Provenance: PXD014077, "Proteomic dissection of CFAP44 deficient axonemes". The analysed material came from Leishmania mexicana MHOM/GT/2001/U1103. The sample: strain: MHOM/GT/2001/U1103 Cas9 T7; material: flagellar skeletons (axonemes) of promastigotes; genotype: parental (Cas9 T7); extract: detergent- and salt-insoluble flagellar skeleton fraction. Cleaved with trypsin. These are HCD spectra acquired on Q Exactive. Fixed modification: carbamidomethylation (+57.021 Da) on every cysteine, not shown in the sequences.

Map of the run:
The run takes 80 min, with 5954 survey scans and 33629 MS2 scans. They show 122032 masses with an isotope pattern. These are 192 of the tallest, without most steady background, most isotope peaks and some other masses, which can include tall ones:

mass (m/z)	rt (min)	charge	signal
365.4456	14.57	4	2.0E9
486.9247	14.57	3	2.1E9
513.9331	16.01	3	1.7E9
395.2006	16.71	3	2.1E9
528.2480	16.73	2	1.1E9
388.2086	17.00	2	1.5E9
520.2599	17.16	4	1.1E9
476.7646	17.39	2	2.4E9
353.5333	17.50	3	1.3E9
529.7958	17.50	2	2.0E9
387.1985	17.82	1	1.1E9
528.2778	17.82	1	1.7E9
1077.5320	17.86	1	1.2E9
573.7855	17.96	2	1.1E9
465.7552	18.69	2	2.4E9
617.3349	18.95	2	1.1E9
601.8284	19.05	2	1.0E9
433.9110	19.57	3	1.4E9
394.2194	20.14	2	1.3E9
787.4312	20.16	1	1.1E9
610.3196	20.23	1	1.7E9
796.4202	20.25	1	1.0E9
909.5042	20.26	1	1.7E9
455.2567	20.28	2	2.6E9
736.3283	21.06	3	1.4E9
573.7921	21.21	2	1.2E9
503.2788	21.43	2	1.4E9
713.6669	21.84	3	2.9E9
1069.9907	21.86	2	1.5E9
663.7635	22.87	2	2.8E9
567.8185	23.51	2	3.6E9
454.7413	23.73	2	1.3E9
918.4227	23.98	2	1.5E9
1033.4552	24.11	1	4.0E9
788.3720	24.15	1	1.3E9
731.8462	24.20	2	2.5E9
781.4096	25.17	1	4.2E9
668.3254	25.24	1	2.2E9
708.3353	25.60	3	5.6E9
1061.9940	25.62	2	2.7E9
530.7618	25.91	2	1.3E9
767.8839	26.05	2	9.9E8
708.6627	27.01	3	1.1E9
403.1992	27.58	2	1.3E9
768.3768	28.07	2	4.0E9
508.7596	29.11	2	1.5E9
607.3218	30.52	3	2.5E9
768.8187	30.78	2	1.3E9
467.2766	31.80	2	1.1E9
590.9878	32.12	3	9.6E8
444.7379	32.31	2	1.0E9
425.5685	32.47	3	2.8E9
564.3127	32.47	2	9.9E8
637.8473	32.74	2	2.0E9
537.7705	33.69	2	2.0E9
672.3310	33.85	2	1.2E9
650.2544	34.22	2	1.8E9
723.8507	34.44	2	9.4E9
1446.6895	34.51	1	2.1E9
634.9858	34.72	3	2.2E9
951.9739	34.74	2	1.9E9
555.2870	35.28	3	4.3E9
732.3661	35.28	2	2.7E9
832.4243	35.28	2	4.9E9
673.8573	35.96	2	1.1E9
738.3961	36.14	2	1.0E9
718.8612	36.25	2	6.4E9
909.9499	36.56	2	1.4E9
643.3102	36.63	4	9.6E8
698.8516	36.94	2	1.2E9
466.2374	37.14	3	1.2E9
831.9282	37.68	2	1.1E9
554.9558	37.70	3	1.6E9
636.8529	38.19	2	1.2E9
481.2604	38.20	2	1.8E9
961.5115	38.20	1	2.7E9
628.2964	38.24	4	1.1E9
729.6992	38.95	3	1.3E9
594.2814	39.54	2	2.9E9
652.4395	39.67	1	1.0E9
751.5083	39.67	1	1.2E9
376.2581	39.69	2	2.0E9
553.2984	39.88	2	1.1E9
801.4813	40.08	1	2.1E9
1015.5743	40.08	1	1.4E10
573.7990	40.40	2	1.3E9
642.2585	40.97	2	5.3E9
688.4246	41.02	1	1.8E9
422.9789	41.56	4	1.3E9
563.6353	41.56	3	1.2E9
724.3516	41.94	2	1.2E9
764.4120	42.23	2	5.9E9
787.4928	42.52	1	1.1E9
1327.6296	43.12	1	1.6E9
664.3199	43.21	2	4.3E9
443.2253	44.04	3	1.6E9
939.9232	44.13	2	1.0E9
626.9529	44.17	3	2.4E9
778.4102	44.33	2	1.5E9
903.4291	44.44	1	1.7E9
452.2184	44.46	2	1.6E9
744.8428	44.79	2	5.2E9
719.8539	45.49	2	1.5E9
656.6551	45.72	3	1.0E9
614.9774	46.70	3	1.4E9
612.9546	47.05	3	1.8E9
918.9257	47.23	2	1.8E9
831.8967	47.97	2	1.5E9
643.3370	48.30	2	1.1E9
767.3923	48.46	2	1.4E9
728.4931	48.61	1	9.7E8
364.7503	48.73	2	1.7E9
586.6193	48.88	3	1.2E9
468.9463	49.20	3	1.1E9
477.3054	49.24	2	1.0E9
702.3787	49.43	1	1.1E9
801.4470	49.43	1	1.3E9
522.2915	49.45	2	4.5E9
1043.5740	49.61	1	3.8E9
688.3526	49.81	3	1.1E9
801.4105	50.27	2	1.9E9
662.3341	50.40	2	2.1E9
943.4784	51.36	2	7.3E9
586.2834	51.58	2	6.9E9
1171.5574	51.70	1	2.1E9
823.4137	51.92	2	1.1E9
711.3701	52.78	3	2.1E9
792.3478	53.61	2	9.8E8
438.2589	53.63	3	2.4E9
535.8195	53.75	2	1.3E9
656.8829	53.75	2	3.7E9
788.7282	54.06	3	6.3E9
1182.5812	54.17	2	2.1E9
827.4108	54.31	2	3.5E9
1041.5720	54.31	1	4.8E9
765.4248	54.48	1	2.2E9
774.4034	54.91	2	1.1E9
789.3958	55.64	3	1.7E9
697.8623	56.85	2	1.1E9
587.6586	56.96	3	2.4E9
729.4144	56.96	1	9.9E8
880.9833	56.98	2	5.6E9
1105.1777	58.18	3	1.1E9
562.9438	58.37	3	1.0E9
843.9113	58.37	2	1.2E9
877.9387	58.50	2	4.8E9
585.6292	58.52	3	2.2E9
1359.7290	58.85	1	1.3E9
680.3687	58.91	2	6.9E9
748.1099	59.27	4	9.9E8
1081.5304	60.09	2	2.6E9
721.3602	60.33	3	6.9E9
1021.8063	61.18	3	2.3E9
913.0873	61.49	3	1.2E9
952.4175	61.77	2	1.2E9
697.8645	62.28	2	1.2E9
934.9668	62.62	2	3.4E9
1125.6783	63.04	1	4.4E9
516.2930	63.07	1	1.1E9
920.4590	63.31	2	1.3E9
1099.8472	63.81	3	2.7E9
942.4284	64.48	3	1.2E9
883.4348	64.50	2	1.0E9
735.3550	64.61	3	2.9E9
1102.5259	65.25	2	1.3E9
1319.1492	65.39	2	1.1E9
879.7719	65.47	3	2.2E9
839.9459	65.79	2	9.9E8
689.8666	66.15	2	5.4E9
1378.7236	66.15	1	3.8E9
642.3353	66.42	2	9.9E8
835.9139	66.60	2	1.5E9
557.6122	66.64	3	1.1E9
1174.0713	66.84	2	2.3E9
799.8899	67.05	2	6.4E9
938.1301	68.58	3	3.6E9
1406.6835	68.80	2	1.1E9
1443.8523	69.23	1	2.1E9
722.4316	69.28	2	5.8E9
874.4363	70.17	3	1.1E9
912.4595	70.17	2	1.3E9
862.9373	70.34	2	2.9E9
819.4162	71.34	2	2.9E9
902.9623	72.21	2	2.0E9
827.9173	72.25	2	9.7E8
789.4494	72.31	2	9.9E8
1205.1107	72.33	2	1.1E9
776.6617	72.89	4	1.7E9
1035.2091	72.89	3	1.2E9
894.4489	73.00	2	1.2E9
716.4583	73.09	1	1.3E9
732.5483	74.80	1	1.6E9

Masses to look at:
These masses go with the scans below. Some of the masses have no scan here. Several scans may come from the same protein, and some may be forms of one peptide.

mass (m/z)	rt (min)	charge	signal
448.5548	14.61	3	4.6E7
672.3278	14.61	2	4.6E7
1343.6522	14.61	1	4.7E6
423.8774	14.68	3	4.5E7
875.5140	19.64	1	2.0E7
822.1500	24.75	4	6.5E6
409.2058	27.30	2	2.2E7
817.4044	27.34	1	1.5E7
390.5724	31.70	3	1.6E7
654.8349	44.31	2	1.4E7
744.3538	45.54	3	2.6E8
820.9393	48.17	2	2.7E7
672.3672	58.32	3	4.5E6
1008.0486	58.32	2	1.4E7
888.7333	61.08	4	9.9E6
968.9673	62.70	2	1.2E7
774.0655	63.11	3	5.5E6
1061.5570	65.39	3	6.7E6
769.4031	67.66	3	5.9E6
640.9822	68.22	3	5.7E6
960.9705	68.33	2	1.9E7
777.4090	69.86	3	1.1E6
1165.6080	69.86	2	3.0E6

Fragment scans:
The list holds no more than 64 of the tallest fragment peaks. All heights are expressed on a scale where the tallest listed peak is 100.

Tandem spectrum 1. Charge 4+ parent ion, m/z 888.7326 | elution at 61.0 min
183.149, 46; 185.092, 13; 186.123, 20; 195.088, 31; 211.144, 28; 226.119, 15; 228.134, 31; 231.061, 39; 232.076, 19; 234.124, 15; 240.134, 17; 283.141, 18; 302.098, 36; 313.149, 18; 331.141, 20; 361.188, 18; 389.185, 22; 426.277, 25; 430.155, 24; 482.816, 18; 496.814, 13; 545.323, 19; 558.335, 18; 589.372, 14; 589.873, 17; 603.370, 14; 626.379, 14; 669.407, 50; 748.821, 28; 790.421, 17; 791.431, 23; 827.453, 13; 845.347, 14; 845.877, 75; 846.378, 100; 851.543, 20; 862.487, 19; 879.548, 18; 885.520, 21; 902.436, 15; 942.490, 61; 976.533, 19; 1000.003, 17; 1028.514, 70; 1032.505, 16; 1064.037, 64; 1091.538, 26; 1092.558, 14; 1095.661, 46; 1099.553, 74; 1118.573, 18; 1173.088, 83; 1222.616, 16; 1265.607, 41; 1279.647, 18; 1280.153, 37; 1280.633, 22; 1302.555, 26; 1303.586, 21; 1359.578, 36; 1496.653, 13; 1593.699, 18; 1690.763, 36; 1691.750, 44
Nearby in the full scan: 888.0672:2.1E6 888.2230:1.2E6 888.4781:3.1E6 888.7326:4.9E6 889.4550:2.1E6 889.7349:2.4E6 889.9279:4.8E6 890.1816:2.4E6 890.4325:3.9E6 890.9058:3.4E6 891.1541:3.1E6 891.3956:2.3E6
Matched peaks: internal-NVF = 361.188; b9^2+ = 496.814; b10-NH3^2+ = 545.323; b11^2+ = 603.370; y12^2+ = 626.379; b6 = 669.407; y15^2+ = 791.431; a8 = 851.543; y17^2+ = 862.487; b8 = 879.548; y9 = 885.520; y18^2+ = 942.490; y19^2+ = 1000.003; y20^2+ = 1028.514; y21^2+ = 1064.037; y11 = 1095.661; y22^2+ = 1099.553; y23^2+ = 1173.088; y24^2+ = 1222.616; y25^2+ = 1279.647; y25^2+ isotope = 1280.153
Likeliest peptide: VLRDGKPILNVFAAGDCAASNERPLPTLAAVASR at M+2
Posterior probability: 90%
Source protein: NADH dehydrogenase (LMXM_36_5380, E9ATX3)

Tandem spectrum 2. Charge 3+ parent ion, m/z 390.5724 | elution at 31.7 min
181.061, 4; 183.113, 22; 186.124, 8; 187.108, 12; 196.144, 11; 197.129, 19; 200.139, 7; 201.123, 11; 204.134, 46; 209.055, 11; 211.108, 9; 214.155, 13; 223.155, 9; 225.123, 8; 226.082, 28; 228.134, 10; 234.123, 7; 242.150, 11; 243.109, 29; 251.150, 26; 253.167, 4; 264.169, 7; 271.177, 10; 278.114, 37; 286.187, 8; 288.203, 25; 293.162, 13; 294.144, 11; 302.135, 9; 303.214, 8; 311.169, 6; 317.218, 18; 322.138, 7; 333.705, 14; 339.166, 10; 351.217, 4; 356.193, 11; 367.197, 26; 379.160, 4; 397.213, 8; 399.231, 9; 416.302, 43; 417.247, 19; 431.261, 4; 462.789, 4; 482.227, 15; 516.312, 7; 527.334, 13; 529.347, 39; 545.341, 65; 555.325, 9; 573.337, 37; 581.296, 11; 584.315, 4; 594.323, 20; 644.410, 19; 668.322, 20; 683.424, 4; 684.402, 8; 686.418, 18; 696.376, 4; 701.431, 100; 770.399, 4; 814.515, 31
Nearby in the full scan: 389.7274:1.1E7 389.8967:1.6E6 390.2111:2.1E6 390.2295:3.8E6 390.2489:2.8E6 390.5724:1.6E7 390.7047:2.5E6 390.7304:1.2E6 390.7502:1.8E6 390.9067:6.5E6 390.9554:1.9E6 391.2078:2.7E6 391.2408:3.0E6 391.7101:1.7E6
Matched peaks: a2 = 200.139; b2-NH3 = 211.108; b2 = 228.134; y4-H2O^2+ = 264.169; y2-NH3 = 286.187; y2 = 303.214; b3-NH3 = 339.166; y6^2+ = 351.217; b3 = 356.193; y3 = 416.302; y8-H2O^2+ = 462.789; y4-H2O = 527.334; y4 = 545.341; y5 = 644.410; y6-H2O = 683.424; y6-NH3 = 684.402; y6 = 701.431; y7 = 814.515
Likeliest peptide: LNQLGVEIRK
Posterior probability: 99%
Source protein: NADH dehydrogenase (LMXM_36_5380, E9ATX3)

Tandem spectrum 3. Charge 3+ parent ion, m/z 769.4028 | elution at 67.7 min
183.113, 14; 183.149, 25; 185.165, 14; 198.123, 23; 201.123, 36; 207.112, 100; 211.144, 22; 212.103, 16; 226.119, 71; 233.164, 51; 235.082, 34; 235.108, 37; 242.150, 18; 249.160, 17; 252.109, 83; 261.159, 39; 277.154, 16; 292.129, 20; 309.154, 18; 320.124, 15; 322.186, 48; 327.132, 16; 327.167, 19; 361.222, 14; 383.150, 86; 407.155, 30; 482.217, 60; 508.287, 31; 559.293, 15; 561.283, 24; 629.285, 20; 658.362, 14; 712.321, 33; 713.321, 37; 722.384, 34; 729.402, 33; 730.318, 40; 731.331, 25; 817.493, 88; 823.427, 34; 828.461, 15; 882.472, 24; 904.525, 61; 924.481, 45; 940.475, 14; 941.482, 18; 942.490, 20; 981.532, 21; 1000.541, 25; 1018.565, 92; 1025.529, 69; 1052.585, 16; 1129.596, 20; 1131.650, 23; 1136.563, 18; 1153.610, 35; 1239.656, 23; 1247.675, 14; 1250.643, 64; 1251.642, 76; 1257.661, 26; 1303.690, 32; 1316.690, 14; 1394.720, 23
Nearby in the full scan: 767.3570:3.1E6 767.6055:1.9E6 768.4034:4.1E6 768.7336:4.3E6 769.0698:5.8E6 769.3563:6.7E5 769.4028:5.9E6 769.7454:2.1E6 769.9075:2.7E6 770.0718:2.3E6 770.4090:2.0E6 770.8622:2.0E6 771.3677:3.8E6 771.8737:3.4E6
Matched peaks: y3^2+ = 226.119; b2-NH3 = 235.082; b2 = 252.109; internal-PQT-H2O = 309.154; y2 = 322.186; internal-PQT = 327.167; b3 = 383.150; b4 = 482.217; b5 = 629.285; b6-H2O = 712.321; b6-H2O isotope = 713.321; y6 = 722.384; y7 = 823.427; y8 = 924.481; b8 = 940.475; b8 isotope = 941.482; b8 2nd isotope = 942.490; y9 = 1025.529; y10-NH3 = 1136.563; y11 = 1250.643; y11 isotope = 1251.642
Likeliest peptide: NHMVFTPLLPQTTTGTLEFR at M+3
Posterior probability: 99%
Source protein: NADH dehydrogenase (LMXM_36_5380, E9ATX3)

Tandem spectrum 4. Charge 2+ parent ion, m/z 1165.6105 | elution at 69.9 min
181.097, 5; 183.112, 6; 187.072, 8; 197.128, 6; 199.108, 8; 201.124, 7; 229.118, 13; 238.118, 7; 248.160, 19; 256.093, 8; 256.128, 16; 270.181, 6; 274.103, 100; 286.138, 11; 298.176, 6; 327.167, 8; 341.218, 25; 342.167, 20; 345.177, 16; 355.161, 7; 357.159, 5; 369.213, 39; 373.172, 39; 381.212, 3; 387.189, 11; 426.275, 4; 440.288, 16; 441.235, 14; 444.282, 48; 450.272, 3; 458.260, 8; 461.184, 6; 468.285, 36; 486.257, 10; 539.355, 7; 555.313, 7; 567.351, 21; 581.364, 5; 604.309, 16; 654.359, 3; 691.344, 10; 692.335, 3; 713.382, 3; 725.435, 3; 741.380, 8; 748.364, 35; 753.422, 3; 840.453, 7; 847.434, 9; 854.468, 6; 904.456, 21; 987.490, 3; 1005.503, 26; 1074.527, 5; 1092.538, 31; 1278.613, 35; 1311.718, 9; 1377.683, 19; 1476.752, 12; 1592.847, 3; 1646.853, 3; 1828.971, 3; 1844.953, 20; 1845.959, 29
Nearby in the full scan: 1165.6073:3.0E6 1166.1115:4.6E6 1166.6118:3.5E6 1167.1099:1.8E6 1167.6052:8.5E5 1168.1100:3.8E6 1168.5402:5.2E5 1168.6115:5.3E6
Matched peaks: internal-PT-H2O = 181.097; internal-VT-H2O = 183.112; internal-GE = 187.072; internal-PV = 197.128; internal-PT = 199.108; internal-VT = 201.124; internal-EV = 229.118; internal-PTG-H2O = 238.118; y2 = 248.160; b3-H2O = 256.093; internal-PTG = 256.128; internal-GLV = 270.181; b3 = 274.103; internal-GEV = 286.138; internal-PVT = 298.176; a4 = 345.177; b4-H2O = 355.161; internal-CPV = 357.159; internal-LPTG = 369.213; b4 = 373.172; y4-H2O = 426.275; y4 = 444.282; a5 = 458.260; internal-PTGLV = 468.285; b5 = 486.257; internal-PTGLVV = 567.351; y5 = 604.309; y6 = 691.344; a8 = 713.382; b8 = 741.380; y7 = 748.364; y8 = 847.434; b9 = 854.468; y9 = 904.456; y10-H2O = 987.490; y10 = 1005.503; y11-H2O = 1074.527; y11 = 1092.538; y12 = 1278.613; y13 = 1377.683; y14 = 1476.752; y16 = 1646.853; y18 = 1844.953; y18 isotope = 1845.959
Likeliest peptide: SGEVLPTGLVVWSTGVGSCPVTK
Posterior probability: 99%
Source protein: NADH dehydrogenase (LMXM_36_5380, E9ATX3)

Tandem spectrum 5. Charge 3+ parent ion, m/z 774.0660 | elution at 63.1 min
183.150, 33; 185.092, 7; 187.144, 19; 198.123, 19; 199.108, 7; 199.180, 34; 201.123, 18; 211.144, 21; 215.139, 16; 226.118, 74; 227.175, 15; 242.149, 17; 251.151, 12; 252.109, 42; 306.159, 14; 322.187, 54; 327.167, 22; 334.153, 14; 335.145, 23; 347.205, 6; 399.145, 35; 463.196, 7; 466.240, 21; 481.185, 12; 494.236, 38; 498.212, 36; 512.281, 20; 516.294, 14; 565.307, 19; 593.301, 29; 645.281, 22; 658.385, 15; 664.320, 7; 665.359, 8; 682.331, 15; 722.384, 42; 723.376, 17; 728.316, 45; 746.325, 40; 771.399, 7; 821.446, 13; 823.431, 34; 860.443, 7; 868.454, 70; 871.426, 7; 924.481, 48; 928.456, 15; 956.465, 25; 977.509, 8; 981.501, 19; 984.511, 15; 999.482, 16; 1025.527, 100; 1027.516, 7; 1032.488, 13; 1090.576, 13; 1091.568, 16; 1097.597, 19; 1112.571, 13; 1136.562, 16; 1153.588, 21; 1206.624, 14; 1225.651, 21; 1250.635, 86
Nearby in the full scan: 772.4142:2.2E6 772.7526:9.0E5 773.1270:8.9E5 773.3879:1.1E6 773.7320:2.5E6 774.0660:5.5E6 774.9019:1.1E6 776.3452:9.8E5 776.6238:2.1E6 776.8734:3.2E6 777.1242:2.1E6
Matched peaks: internal-PL-CO = 183.150; internal-TL-CO = 187.144; internal-TP = 199.108; internal-LL-CO = 199.180; internal-PL = 211.144; internal-TL = 215.139; y3^2+ = 226.118; internal-LL = 227.175; b2 = 252.109; y2 = 322.187; internal-PQT = 327.167; b3-CH4SO = 335.145; b3 = 399.145; b4-NH3 = 481.185; b4 = 498.212; b5 = 645.281; y5 = 665.359; b6-CH4SO = 682.331; y6 = 722.384; b6-H2O = 728.316; b6 = 746.325; y7 = 823.431; y8 = 924.481; b8 = 956.465; y9 = 1025.527; y10-NH3 = 1136.562; y10 = 1153.588; y11 = 1250.635
Likeliest peptide: NHM(ox)VFTPLLPQTTTGTLEFR at M+1
Posterior probability: 99%
Source protein: NADH dehydrogenase (LMXM_36_5380, E9ATX3)

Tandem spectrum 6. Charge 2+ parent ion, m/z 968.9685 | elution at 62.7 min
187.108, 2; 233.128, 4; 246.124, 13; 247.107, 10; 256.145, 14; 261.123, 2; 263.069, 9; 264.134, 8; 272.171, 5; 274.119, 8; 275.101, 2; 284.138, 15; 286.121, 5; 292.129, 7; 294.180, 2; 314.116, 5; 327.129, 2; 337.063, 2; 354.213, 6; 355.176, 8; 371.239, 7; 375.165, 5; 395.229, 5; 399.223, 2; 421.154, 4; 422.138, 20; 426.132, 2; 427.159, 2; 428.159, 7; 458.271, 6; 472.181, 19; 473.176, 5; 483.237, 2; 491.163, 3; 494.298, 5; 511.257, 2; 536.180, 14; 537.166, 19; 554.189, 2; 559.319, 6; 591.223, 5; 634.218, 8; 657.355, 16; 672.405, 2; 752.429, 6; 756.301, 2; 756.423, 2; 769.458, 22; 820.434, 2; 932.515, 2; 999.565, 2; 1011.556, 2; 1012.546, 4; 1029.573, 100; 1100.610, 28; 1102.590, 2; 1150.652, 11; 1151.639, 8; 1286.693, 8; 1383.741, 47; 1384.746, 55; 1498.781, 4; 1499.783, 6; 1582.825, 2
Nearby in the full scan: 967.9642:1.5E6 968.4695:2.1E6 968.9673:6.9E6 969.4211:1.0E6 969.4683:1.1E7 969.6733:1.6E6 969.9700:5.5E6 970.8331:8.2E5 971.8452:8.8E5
Matched peaks: internal-PY-CO = 233.128; internal-PW-CO = 256.145; internal-PY = 261.123; internal-M(ox)D = 263.069; a2 = 264.134; b2-H2O = 274.119; b2-NH3 = 275.101; internal-PW = 284.138; b2 = 292.129; y3-NH3 = 354.213; internal-PWA = 355.176; y3 = 371.239; b3-CH4SO = 375.165; internal-PLTS = 399.223; b3-H2O = 421.154; b3-NH3 = 422.138; internal-YM(ox)D = 426.132; y4 = 458.271; b4-H2O = 536.180; b4-NH3 = 537.166; b4 = 554.189; y5 = 559.319; b5-NH3 = 634.218; y6 = 672.405; y7-NH3 = 752.429; y7 = 769.458; y8 = 932.515; y9-H2O = 1011.556; y9-NH3 = 1012.546; y9 = 1029.573; y10 = 1100.610; y11 = 1286.693; y12 = 1383.741; y12 isotope = 1384.746; y13 = 1498.781; y13 isotope = 1499.783
Likeliest peptide: QYM(ox)DPWAPYPLTSPVR
Posterior probability: 99%
Source protein: Uncharacterized protein (LMXM_05_0780, E9AKI4)

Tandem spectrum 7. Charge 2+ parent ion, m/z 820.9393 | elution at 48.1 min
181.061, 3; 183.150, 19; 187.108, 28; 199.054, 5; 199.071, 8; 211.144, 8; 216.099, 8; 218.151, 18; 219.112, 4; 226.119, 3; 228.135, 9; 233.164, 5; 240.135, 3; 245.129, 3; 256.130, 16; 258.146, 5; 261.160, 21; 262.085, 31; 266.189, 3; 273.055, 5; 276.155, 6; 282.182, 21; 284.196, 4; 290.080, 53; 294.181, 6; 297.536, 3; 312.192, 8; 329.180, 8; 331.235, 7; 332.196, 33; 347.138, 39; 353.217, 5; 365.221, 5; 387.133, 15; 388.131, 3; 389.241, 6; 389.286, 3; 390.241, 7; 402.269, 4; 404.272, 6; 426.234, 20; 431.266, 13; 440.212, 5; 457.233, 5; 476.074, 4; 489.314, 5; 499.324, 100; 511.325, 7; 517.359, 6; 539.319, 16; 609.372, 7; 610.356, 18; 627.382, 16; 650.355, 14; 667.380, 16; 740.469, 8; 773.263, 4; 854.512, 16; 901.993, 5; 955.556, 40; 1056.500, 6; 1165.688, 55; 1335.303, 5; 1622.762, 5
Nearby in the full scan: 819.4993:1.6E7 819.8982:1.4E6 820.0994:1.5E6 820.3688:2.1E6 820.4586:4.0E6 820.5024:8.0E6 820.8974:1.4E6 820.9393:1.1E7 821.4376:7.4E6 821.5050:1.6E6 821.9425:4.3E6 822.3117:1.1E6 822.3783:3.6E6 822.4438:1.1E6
Matched peaks: internal-PI-CO = 183.150; b2 = 187.108; internal-PI = 211.144; internal-TN = 216.099; y2 = 218.151; internal-QP = 226.119; internal-NI = 228.135; internal-CE-CO = 262.085; internal-PAL = 282.182; internal-CE = 290.080; internal-PIT-H2O = 294.181; internal-PIT = 312.192; internal-ITN = 329.180; y3 = 331.235; b3 = 347.138; internal-PALA = 353.217; internal-CEP = 387.133; y4 = 402.269; internal-PITN = 426.234; y5 = 499.324; internal-PITNI = 539.319; y6-NH3 = 610.356; y6 = 627.382; internal-PITNIQ = 667.380; y7 = 740.469; y8 = 854.512; y9 = 955.556; y11 = 1165.688
Likeliest peptide: SVCEPITNIQPALAK
Posterior probability: 99%
Source protein: NADH dehydrogenase (LMXM_36_5380, E9ATX3)

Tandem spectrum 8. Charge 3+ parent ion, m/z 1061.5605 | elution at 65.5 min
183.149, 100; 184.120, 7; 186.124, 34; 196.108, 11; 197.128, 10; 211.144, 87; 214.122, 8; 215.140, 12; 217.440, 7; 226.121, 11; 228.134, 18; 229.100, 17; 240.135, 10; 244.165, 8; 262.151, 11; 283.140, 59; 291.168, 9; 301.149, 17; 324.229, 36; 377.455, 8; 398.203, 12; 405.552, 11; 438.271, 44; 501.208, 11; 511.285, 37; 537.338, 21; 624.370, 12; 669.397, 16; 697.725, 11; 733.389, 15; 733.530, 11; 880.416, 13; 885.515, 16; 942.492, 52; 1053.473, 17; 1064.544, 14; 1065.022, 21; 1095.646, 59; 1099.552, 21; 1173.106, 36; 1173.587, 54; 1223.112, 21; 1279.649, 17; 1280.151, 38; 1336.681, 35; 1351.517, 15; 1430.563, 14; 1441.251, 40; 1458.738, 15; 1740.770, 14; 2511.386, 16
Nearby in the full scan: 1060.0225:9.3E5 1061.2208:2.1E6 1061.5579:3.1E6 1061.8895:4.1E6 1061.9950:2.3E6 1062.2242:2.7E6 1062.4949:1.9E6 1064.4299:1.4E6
Matched peaks: y2 = 262.151; b3-H2O = 283.140; b3 = 301.149; internal-PIL = 324.229; b4 = 398.203; internal-PILN = 438.271; b5 = 511.285; internal-PILNV = 537.338; b6 = 624.370; y7-H2O = 669.397; y9 = 885.515; y18^2+ = 942.492; y11 = 1095.646; y22^2+ = 1099.552; y25^2+ = 1279.649; y25^2+ isotope = 1280.151; y28^2+ = 1441.251
Likeliest peptide: DGKPILNVFAAGDCAASNERPLPTLAAVASR at M+1
Posterior probability: 90%
Source protein: NADH dehydrogenase (LMXM_36_5380, E9ATX3)

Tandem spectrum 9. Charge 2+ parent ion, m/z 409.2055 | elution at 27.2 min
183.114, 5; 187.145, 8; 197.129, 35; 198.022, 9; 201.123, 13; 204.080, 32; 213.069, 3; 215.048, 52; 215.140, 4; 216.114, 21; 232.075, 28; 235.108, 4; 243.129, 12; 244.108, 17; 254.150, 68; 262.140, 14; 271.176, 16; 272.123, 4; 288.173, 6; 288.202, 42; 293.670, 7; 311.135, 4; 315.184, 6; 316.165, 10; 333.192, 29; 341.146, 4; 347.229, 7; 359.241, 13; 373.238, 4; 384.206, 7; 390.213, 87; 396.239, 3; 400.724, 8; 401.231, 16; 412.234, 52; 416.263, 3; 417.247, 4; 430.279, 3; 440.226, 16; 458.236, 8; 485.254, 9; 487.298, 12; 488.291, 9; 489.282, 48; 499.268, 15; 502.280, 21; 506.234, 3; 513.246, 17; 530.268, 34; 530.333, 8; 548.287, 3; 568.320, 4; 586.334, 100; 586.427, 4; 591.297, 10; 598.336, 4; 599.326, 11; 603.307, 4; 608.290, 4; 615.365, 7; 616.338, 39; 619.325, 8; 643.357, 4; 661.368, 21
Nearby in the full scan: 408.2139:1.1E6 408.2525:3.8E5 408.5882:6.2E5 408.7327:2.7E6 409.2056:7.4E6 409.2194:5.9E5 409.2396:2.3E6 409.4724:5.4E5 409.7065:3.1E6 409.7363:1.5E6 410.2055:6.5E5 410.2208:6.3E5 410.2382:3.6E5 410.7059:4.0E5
Matched peaks: a2 = 204.080; b2 = 232.075; internal-PVG = 254.150; y5^2+ = 293.670; y2-H2O = 315.184; y2-NH3 = 316.165; y2 = 333.192; y3 = 390.213; internal-PVGW = 440.226; y4 = 489.282; y5 = 586.334
Likeliest peptide: ACPVGWK
Posterior probability: 95%
Source protein: Uncharacterized protein (LMXM_05_0780, E9AKI4)

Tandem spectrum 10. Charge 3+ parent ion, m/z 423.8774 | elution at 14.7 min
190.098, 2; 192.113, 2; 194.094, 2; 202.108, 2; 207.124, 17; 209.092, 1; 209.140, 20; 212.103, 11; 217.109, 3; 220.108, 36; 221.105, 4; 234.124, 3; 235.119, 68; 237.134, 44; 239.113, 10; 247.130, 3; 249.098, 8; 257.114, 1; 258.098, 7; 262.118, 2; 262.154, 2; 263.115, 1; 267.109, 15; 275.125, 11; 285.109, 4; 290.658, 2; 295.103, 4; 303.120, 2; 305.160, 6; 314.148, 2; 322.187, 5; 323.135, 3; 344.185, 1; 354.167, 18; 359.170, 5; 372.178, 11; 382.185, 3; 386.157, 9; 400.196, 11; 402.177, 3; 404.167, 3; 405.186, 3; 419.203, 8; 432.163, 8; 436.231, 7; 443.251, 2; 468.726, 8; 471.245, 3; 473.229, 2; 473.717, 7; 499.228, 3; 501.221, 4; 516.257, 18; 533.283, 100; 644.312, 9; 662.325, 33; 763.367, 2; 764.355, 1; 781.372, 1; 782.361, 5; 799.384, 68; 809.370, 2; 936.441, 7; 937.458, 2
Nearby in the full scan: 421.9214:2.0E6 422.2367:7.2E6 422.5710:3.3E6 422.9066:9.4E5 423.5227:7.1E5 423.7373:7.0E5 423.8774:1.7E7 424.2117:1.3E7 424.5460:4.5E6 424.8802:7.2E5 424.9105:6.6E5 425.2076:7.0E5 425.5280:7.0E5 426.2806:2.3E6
Matched peaks: internal-HP-CO = 207.124; a2 = 209.140; internal-PN = 212.103; internal-NF-CO = 234.124; internal-HP = 235.119; b2 = 237.134; internal-HE-CO = 239.113; internal-HH-CO = 247.130; internal-HE-H2O = 249.098; internal-NF = 262.118; internal-HE = 267.109; internal-HH = 275.125; y2-NH3 = 305.160; y2 = 322.187; internal-PNF = 359.170; internal-HPH = 372.178; internal-HHE-H2O = 386.157; y6^2+ = 400.196; internal-HHE = 404.167; y3-NH3 = 419.203; y3 = 436.231; a4 = 443.251; y7^2+ = 468.726; b4 = 471.245; internal-PHHE = 501.221; y4-NH3 = 516.257; y4 = 533.283; y5-H2O = 644.312; y5 = 662.325; y6-H2O = 781.372; y6-NH3 = 782.361; y6 = 799.384; y7 = 936.441
Likeliest peptide: VHPHHEPNFR
Posterior probability: 90%
Source protein: Uncharacterized protein (LMXM_05_0780, E9AKI4)

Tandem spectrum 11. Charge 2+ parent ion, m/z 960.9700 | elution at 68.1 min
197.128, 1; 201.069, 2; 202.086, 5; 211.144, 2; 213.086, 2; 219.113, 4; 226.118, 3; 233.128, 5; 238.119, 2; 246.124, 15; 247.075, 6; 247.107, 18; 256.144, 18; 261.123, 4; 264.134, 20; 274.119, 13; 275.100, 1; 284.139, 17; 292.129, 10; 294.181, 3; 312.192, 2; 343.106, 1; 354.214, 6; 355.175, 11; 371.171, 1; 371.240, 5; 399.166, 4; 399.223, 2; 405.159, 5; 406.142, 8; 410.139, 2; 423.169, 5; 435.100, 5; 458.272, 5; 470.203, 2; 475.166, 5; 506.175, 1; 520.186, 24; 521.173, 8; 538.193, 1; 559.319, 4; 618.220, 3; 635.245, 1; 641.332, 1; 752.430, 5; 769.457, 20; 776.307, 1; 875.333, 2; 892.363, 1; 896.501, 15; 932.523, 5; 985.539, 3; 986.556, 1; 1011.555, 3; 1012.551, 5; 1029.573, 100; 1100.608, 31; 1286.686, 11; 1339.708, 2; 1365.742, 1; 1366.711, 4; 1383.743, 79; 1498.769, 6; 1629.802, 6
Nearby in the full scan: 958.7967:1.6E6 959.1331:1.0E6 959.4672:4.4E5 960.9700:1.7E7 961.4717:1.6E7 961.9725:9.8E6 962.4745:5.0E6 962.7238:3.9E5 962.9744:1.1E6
Against scan 6, the neutral mass is about 16.00 Da lighter. Recurring here: that scan's y5, y7, y8, y9, y10, y11, y12 and y13. Shifted by that mass: that scan's b4 to 538.193.
Matched peaks: internal-PV = 197.128; internal-PL = 211.144; internal-DP = 213.086; internal-PY-CO = 233.128; internal-MD = 247.075; internal-PW-CO = 256.144; internal-PY = 261.123; a2 = 264.134; b2-H2O = 274.119; b2-NH3 = 275.100; internal-PW = 284.139; b2 = 292.129; internal-PLT-H2O = 294.181; internal-PLT = 312.192; y3-NH3 = 354.214; internal-PWA = 355.175; y3 = 371.240; internal-DPW = 399.166; internal-PLTS = 399.223; b3-H2O = 405.159; b3-NH3 = 406.142; internal-YMD = 410.139; b3 = 423.169; y4 = 458.272; internal-DPWA = 470.203; b4-H2O = 520.186; b4-NH3 = 521.173; b4 = 538.193; y5 = 559.319; b5-NH3 = 618.220; b5 = 635.245; y7-NH3 = 752.430; y7 = 769.457; b7-NH3 = 875.333; b7 = 892.363; y8 = 932.523; y9-H2O = 1011.555; y9-NH3 = 1012.551; y9 = 1029.573; y10 = 1100.608; y11 = 1286.686; y12-H2O = 1365.742; y12-NH3 = 1366.711; y12 = 1383.743; y13 = 1498.769; y14 = 1629.802
Likeliest peptide: QYMDPWAPYPLTSPVR
Posterior probability: 99%
Source protein: Uncharacterized protein (LMXM_05_0780, E9AKI4)

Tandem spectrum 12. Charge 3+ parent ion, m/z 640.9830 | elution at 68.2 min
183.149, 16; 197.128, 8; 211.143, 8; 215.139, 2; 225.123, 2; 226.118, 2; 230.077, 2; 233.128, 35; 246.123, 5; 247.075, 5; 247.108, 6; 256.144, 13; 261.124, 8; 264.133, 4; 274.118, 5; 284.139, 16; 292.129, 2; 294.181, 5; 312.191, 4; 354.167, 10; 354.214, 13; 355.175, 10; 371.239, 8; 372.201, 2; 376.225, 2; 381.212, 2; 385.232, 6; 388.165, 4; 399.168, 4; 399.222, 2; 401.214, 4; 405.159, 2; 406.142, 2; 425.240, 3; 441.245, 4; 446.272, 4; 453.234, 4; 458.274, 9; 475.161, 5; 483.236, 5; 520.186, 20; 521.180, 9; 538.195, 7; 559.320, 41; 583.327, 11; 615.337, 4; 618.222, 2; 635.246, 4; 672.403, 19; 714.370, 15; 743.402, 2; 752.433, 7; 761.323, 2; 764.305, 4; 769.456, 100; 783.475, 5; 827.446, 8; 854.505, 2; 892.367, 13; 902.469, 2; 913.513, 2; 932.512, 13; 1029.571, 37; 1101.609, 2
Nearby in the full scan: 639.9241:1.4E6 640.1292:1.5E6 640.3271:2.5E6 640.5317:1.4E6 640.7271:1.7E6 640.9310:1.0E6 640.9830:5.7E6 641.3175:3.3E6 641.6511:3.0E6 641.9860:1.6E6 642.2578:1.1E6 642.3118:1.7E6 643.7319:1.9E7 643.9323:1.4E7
Same neutral mass as scan 11, at another charge and at about the same time. Shared peaks include that scan's b5, b7, y3, y4, y5, y7, y8 and y9.
Matched peaks: internal-PL-CO = 183.149; internal-PV = 197.128; internal-PL = 211.143; internal-LT = 215.139; internal-PY-CO = 233.128; internal-MD = 247.075; internal-PW-CO = 256.144; internal-PY = 261.124; a2 = 264.133; b2-H2O = 274.118; internal-PW = 284.139; b2 = 292.129; internal-PLT-H2O = 294.181; internal-PLT = 312.191; y3-NH3 = 354.214; internal-PWA = 355.175; y3 = 371.239; y7-H2O^2+ = 376.225; y7^2+ = 385.232; internal-DPW = 399.168; internal-PLTS = 399.222; b3-H2O = 405.159; b3-NH3 = 406.142; y4-NH3 = 441.245; y4 = 458.274; b4-H2O = 520.186; b4 = 538.195; y5 = 559.320; b5-NH3 = 618.222; b5 = 635.246; y6 = 672.403; y7-NH3 = 752.433; y7 = 769.456; b7 = 892.367; y8 = 932.512; y9 = 1029.571
Likeliest peptide: QYMDPWAPYPLTSPVR
Posterior probability: 99%
Source protein: Uncharacterized protein (LMXM_05_0780, E9AKI4)

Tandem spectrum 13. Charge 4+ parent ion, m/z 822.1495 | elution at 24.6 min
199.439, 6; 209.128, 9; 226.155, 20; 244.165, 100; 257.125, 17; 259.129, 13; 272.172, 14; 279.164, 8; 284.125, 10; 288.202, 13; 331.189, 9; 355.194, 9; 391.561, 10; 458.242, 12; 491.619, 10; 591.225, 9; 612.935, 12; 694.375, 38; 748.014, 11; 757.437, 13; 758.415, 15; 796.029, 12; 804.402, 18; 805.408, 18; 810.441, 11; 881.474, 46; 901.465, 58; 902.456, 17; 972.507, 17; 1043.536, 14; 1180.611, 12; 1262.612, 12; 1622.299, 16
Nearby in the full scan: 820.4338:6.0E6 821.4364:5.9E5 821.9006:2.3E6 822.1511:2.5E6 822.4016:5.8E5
Matched peaks: b2-NH3 = 209.128; b2 = 226.155; y2 = 244.165; internal-GQA = 257.125; internal-PGE = 284.125; y3-H2O = 355.194; y8 = 804.402; y8 isotope = 805.408; b8 = 810.441; b9 = 881.474; y9 = 901.465; y10 = 972.507; y11 = 1043.536; y12 = 1180.611
Likeliest peptide: KPGESTPLAPHGQAMEGSQEAHAAPAATSTEPK at M+2
Posterior probability: 90%
Source protein: NADH dehydrogenase (LMXM_36_5380, E9ATX3)

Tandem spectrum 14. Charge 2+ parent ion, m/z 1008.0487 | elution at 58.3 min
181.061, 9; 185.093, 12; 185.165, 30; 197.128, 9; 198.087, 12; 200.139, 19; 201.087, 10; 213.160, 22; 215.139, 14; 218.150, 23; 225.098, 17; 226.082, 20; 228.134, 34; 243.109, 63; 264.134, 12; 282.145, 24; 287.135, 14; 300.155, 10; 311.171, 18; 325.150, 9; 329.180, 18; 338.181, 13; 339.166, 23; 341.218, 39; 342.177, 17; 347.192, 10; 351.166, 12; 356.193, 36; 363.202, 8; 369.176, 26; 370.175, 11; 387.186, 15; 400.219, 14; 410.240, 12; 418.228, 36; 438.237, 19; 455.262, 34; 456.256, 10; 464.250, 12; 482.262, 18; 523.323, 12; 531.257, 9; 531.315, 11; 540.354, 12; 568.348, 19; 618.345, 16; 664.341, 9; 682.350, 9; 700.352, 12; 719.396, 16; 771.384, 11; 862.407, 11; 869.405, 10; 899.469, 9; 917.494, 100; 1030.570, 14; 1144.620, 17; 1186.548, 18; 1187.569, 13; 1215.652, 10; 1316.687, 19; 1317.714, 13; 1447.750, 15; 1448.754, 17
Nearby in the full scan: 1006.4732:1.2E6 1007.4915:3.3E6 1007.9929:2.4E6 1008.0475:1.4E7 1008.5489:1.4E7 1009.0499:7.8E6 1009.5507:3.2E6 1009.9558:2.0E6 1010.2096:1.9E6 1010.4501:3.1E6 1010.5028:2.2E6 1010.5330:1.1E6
Matched peaks: a2 = 185.165; y2-H2O = 200.139; internal-AE = 201.087; b2 = 213.160; y2 = 218.150; internal-VQ = 228.134; internal-QN = 243.109; internal-PTT-H2O = 282.145; internal-TAN = 287.135; internal-PTT = 300.155; y3-H2O = 329.180; b3 = 341.218; internal-VQN = 342.177; y3 = 347.192; internal-QNI = 356.193; internal-PTTS = 387.186; y4-H2O = 400.219; y4 = 418.228; b4-NH3 = 438.237; b4 = 455.262; y5 = 531.315; a5 = 540.354; b5 = 568.348; y6 = 618.345; b6-NH3 = 682.350; y7 = 719.396; y9 = 917.494; y10 = 1030.570; y11 = 1144.620; y12 = 1215.652; y14 = 1447.750; y14 isotope = 1448.754
Likeliest peptide: LVQNIMTANLPTTSIAEAK
Posterior probability: 99%
Source protein: NADH dehydrogenase (LMXM_36_5380, E9ATX3)

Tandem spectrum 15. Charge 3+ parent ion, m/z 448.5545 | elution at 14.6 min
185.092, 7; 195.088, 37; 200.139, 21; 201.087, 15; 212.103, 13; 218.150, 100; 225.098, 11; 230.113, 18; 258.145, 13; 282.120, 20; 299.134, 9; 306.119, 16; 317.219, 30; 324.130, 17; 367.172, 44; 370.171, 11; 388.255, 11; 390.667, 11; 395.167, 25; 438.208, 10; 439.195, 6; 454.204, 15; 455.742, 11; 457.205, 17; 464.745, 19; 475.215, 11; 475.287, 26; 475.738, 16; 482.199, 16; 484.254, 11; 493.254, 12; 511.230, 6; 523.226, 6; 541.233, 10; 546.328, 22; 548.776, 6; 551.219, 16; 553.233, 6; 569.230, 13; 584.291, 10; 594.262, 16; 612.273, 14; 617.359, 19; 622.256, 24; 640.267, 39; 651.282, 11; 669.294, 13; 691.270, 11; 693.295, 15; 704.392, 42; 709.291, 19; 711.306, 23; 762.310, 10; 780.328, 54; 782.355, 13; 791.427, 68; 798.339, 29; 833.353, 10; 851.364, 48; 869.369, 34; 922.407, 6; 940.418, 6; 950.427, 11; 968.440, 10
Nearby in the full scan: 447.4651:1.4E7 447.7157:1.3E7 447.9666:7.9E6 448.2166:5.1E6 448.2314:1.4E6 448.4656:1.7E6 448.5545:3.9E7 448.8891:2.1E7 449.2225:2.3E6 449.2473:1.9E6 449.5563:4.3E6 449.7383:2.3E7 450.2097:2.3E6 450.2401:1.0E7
Matched peaks: internal-GH = 195.088; y2-H2O = 200.139; internal-AE = 201.087; b3-H2O = 212.103; y2 = 218.150; internal-HS = 225.098; b3 = 230.113; internal-SAV = 258.145; internal-GHS = 282.120; internal-EGH-H2O = 306.119; y3 = 317.219; internal-EGH = 324.130; y4 = 388.255; b9-H2O^2+ = 390.667; internal-AEGH = 395.167; y10-H2O^2+ = 455.742; y10^2+ = 464.745; y5 = 475.287; y11-H2O^2+ = 484.254; y11^2+ = 493.254; y6 = 546.328; y12-H2O^2+ = 548.776; b6 = 553.233; y13-H2O^2+ = 584.291; a7 = 612.273; y7 = 617.359; b7-H2O = 622.256; b7 = 640.267; y8 = 704.392; b8-H2O = 709.291; b9-H2O = 780.328; y9 = 791.427; b9 = 798.339; b10-H2O = 851.364; b10 = 869.369
Likeliest peptide: SAAEGHSSAASAVAK
Posterior probability: 99%
Source protein: Uncharacterized protein (LMXM_05_0780, E9AKI4)

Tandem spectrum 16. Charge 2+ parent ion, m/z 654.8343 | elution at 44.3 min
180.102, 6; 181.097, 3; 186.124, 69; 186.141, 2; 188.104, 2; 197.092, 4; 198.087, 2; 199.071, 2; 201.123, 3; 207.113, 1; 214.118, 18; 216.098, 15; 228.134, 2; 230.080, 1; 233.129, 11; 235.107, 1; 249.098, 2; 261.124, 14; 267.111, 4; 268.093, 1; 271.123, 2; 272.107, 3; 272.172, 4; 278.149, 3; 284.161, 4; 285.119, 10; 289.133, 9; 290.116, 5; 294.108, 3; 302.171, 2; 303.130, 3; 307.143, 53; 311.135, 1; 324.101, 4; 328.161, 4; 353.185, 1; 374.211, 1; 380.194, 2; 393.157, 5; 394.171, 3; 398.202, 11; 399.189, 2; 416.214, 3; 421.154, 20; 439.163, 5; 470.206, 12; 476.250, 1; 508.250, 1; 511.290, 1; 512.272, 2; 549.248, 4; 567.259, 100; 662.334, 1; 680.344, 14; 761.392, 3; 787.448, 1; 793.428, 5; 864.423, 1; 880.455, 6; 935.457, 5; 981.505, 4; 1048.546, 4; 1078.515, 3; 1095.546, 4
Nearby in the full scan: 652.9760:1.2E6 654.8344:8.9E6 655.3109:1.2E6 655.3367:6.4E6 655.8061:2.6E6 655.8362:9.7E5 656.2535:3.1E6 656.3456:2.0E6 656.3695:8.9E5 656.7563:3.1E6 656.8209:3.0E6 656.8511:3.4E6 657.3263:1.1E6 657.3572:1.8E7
Matched peaks: a2 = 186.124; internal-NT-CO = 188.104; b2-NH3 = 197.092; internal-NT-H2O = 198.087; internal-SL = 201.123; b2 = 214.118; internal-NT = 216.098; internal-PY-CO = 233.129; internal-PY = 261.124; internal-TSL-H2O = 284.161; internal-NTS-H2O = 285.119; y2-H2O = 289.133; y2-NH3 = 290.116; internal-TSL = 302.171; internal-NTS = 303.130; y2 = 307.143; b3-NH3 = 311.135; internal-YC = 324.101; b3 = 328.161; internal-NTSL = 416.214; internal-PYC = 421.154; y3 = 470.206; y4-H2O = 549.248; y4 = 567.259; y5 = 680.344; y6 = 793.428; y7 = 880.455; y8 = 981.505; y9-NH3 = 1078.515; y9 = 1095.546
Likeliest peptide: NVNTSLLPYCK
Posterior probability: 99%
Source protein: NADH dehydrogenase (LMXM_36_5380, E9ATX3)

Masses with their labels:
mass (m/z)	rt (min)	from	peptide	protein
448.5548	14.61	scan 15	SAAEGHSSAASAVAK	Uncharacterized protein (E9AKI4)
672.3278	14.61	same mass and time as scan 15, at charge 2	SAAEGHSSAASAVAK	Uncharacterized protein (E9AKI4)
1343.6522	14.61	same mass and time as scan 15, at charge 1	SAAEGHSSAASAVAK	Uncharacterized protein (E9AKI4)
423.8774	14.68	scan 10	VHPHHEPNFR	Uncharacterized protein (E9AKI4)
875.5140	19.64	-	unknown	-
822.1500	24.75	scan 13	KPGESTPLAPHGQAMEGSQEAHAAPAATSTEPK at M+2	NADH dehydrogenase (E9ATX3)
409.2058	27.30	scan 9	ACPVGWK	Uncharacterized protein (E9AKI4)
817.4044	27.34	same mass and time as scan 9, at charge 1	ACPVGWK	Uncharacterized protein (E9AKI4)
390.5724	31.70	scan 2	LNQLGVEIRK	NADH dehydrogenase (E9ATX3)
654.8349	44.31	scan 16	NVNTSLLPYCK	NADH dehydrogenase (E9ATX3)
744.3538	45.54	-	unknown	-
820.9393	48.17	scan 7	SVCEPITNIQPALAK	NADH dehydrogenase (E9ATX3)
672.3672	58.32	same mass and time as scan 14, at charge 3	LVQNIMTANLPTTSIAEAK	NADH dehydrogenase (E9ATX3)
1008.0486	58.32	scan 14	LVQNIMTANLPTTSIAEAK	NADH dehydrogenase (E9ATX3)
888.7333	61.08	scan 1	VLRDGKPILNVFAAGDCAASNERPLPTLAAVASR at M+2	NADH dehydrogenase (E9ATX3)
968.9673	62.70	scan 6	QYM(ox)DPWAPYPLTSPVR	Uncharacterized protein (E9AKI4)
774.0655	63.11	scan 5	NHM(ox)VFTPLLPQTTTGTLEFR at M+1	NADH dehydrogenase (E9ATX3)
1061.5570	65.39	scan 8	DGKPILNVFAAGDCAASNERPLPTLAAVASR at M+1	NADH dehydrogenase (E9ATX3)
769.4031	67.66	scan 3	NHMVFTPLLPQTTTGTLEFR at M+3	NADH dehydrogenase (E9ATX3)
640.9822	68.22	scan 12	QYMDPWAPYPLTSPVR	Uncharacterized protein (E9AKI4)
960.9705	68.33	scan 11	QYMDPWAPYPLTSPVR	Uncharacterized protein (E9AKI4)
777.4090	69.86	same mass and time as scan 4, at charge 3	SGEVLPTGLVVWSTGVGSCPVTK	NADH dehydrogenase (E9ATX3)
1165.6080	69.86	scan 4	SGEVLPTGLVVWSTGVGSCPVTK	NADH dehydrogenase (E9ATX3)

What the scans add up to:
- Scans 1, 2, 3, 4, 5, 7, 8, 13, 14 and 16: 9 peptides of NADH dehydrogenase (LMXM_36_5380, E9ATX3). These scans cover residues 44-78, 160-178, 209-219, 244-253, 268-290, 310-343 and 491-523 of its 524 residues.
- Scans 6, 9, 10, 11, 12 and 15: 4 peptides of Uncharacterized protein (LMXM_05_0780, E9AKI4). These scans cover residues 9-23, 41-57 and 63-78 of its 147 residues.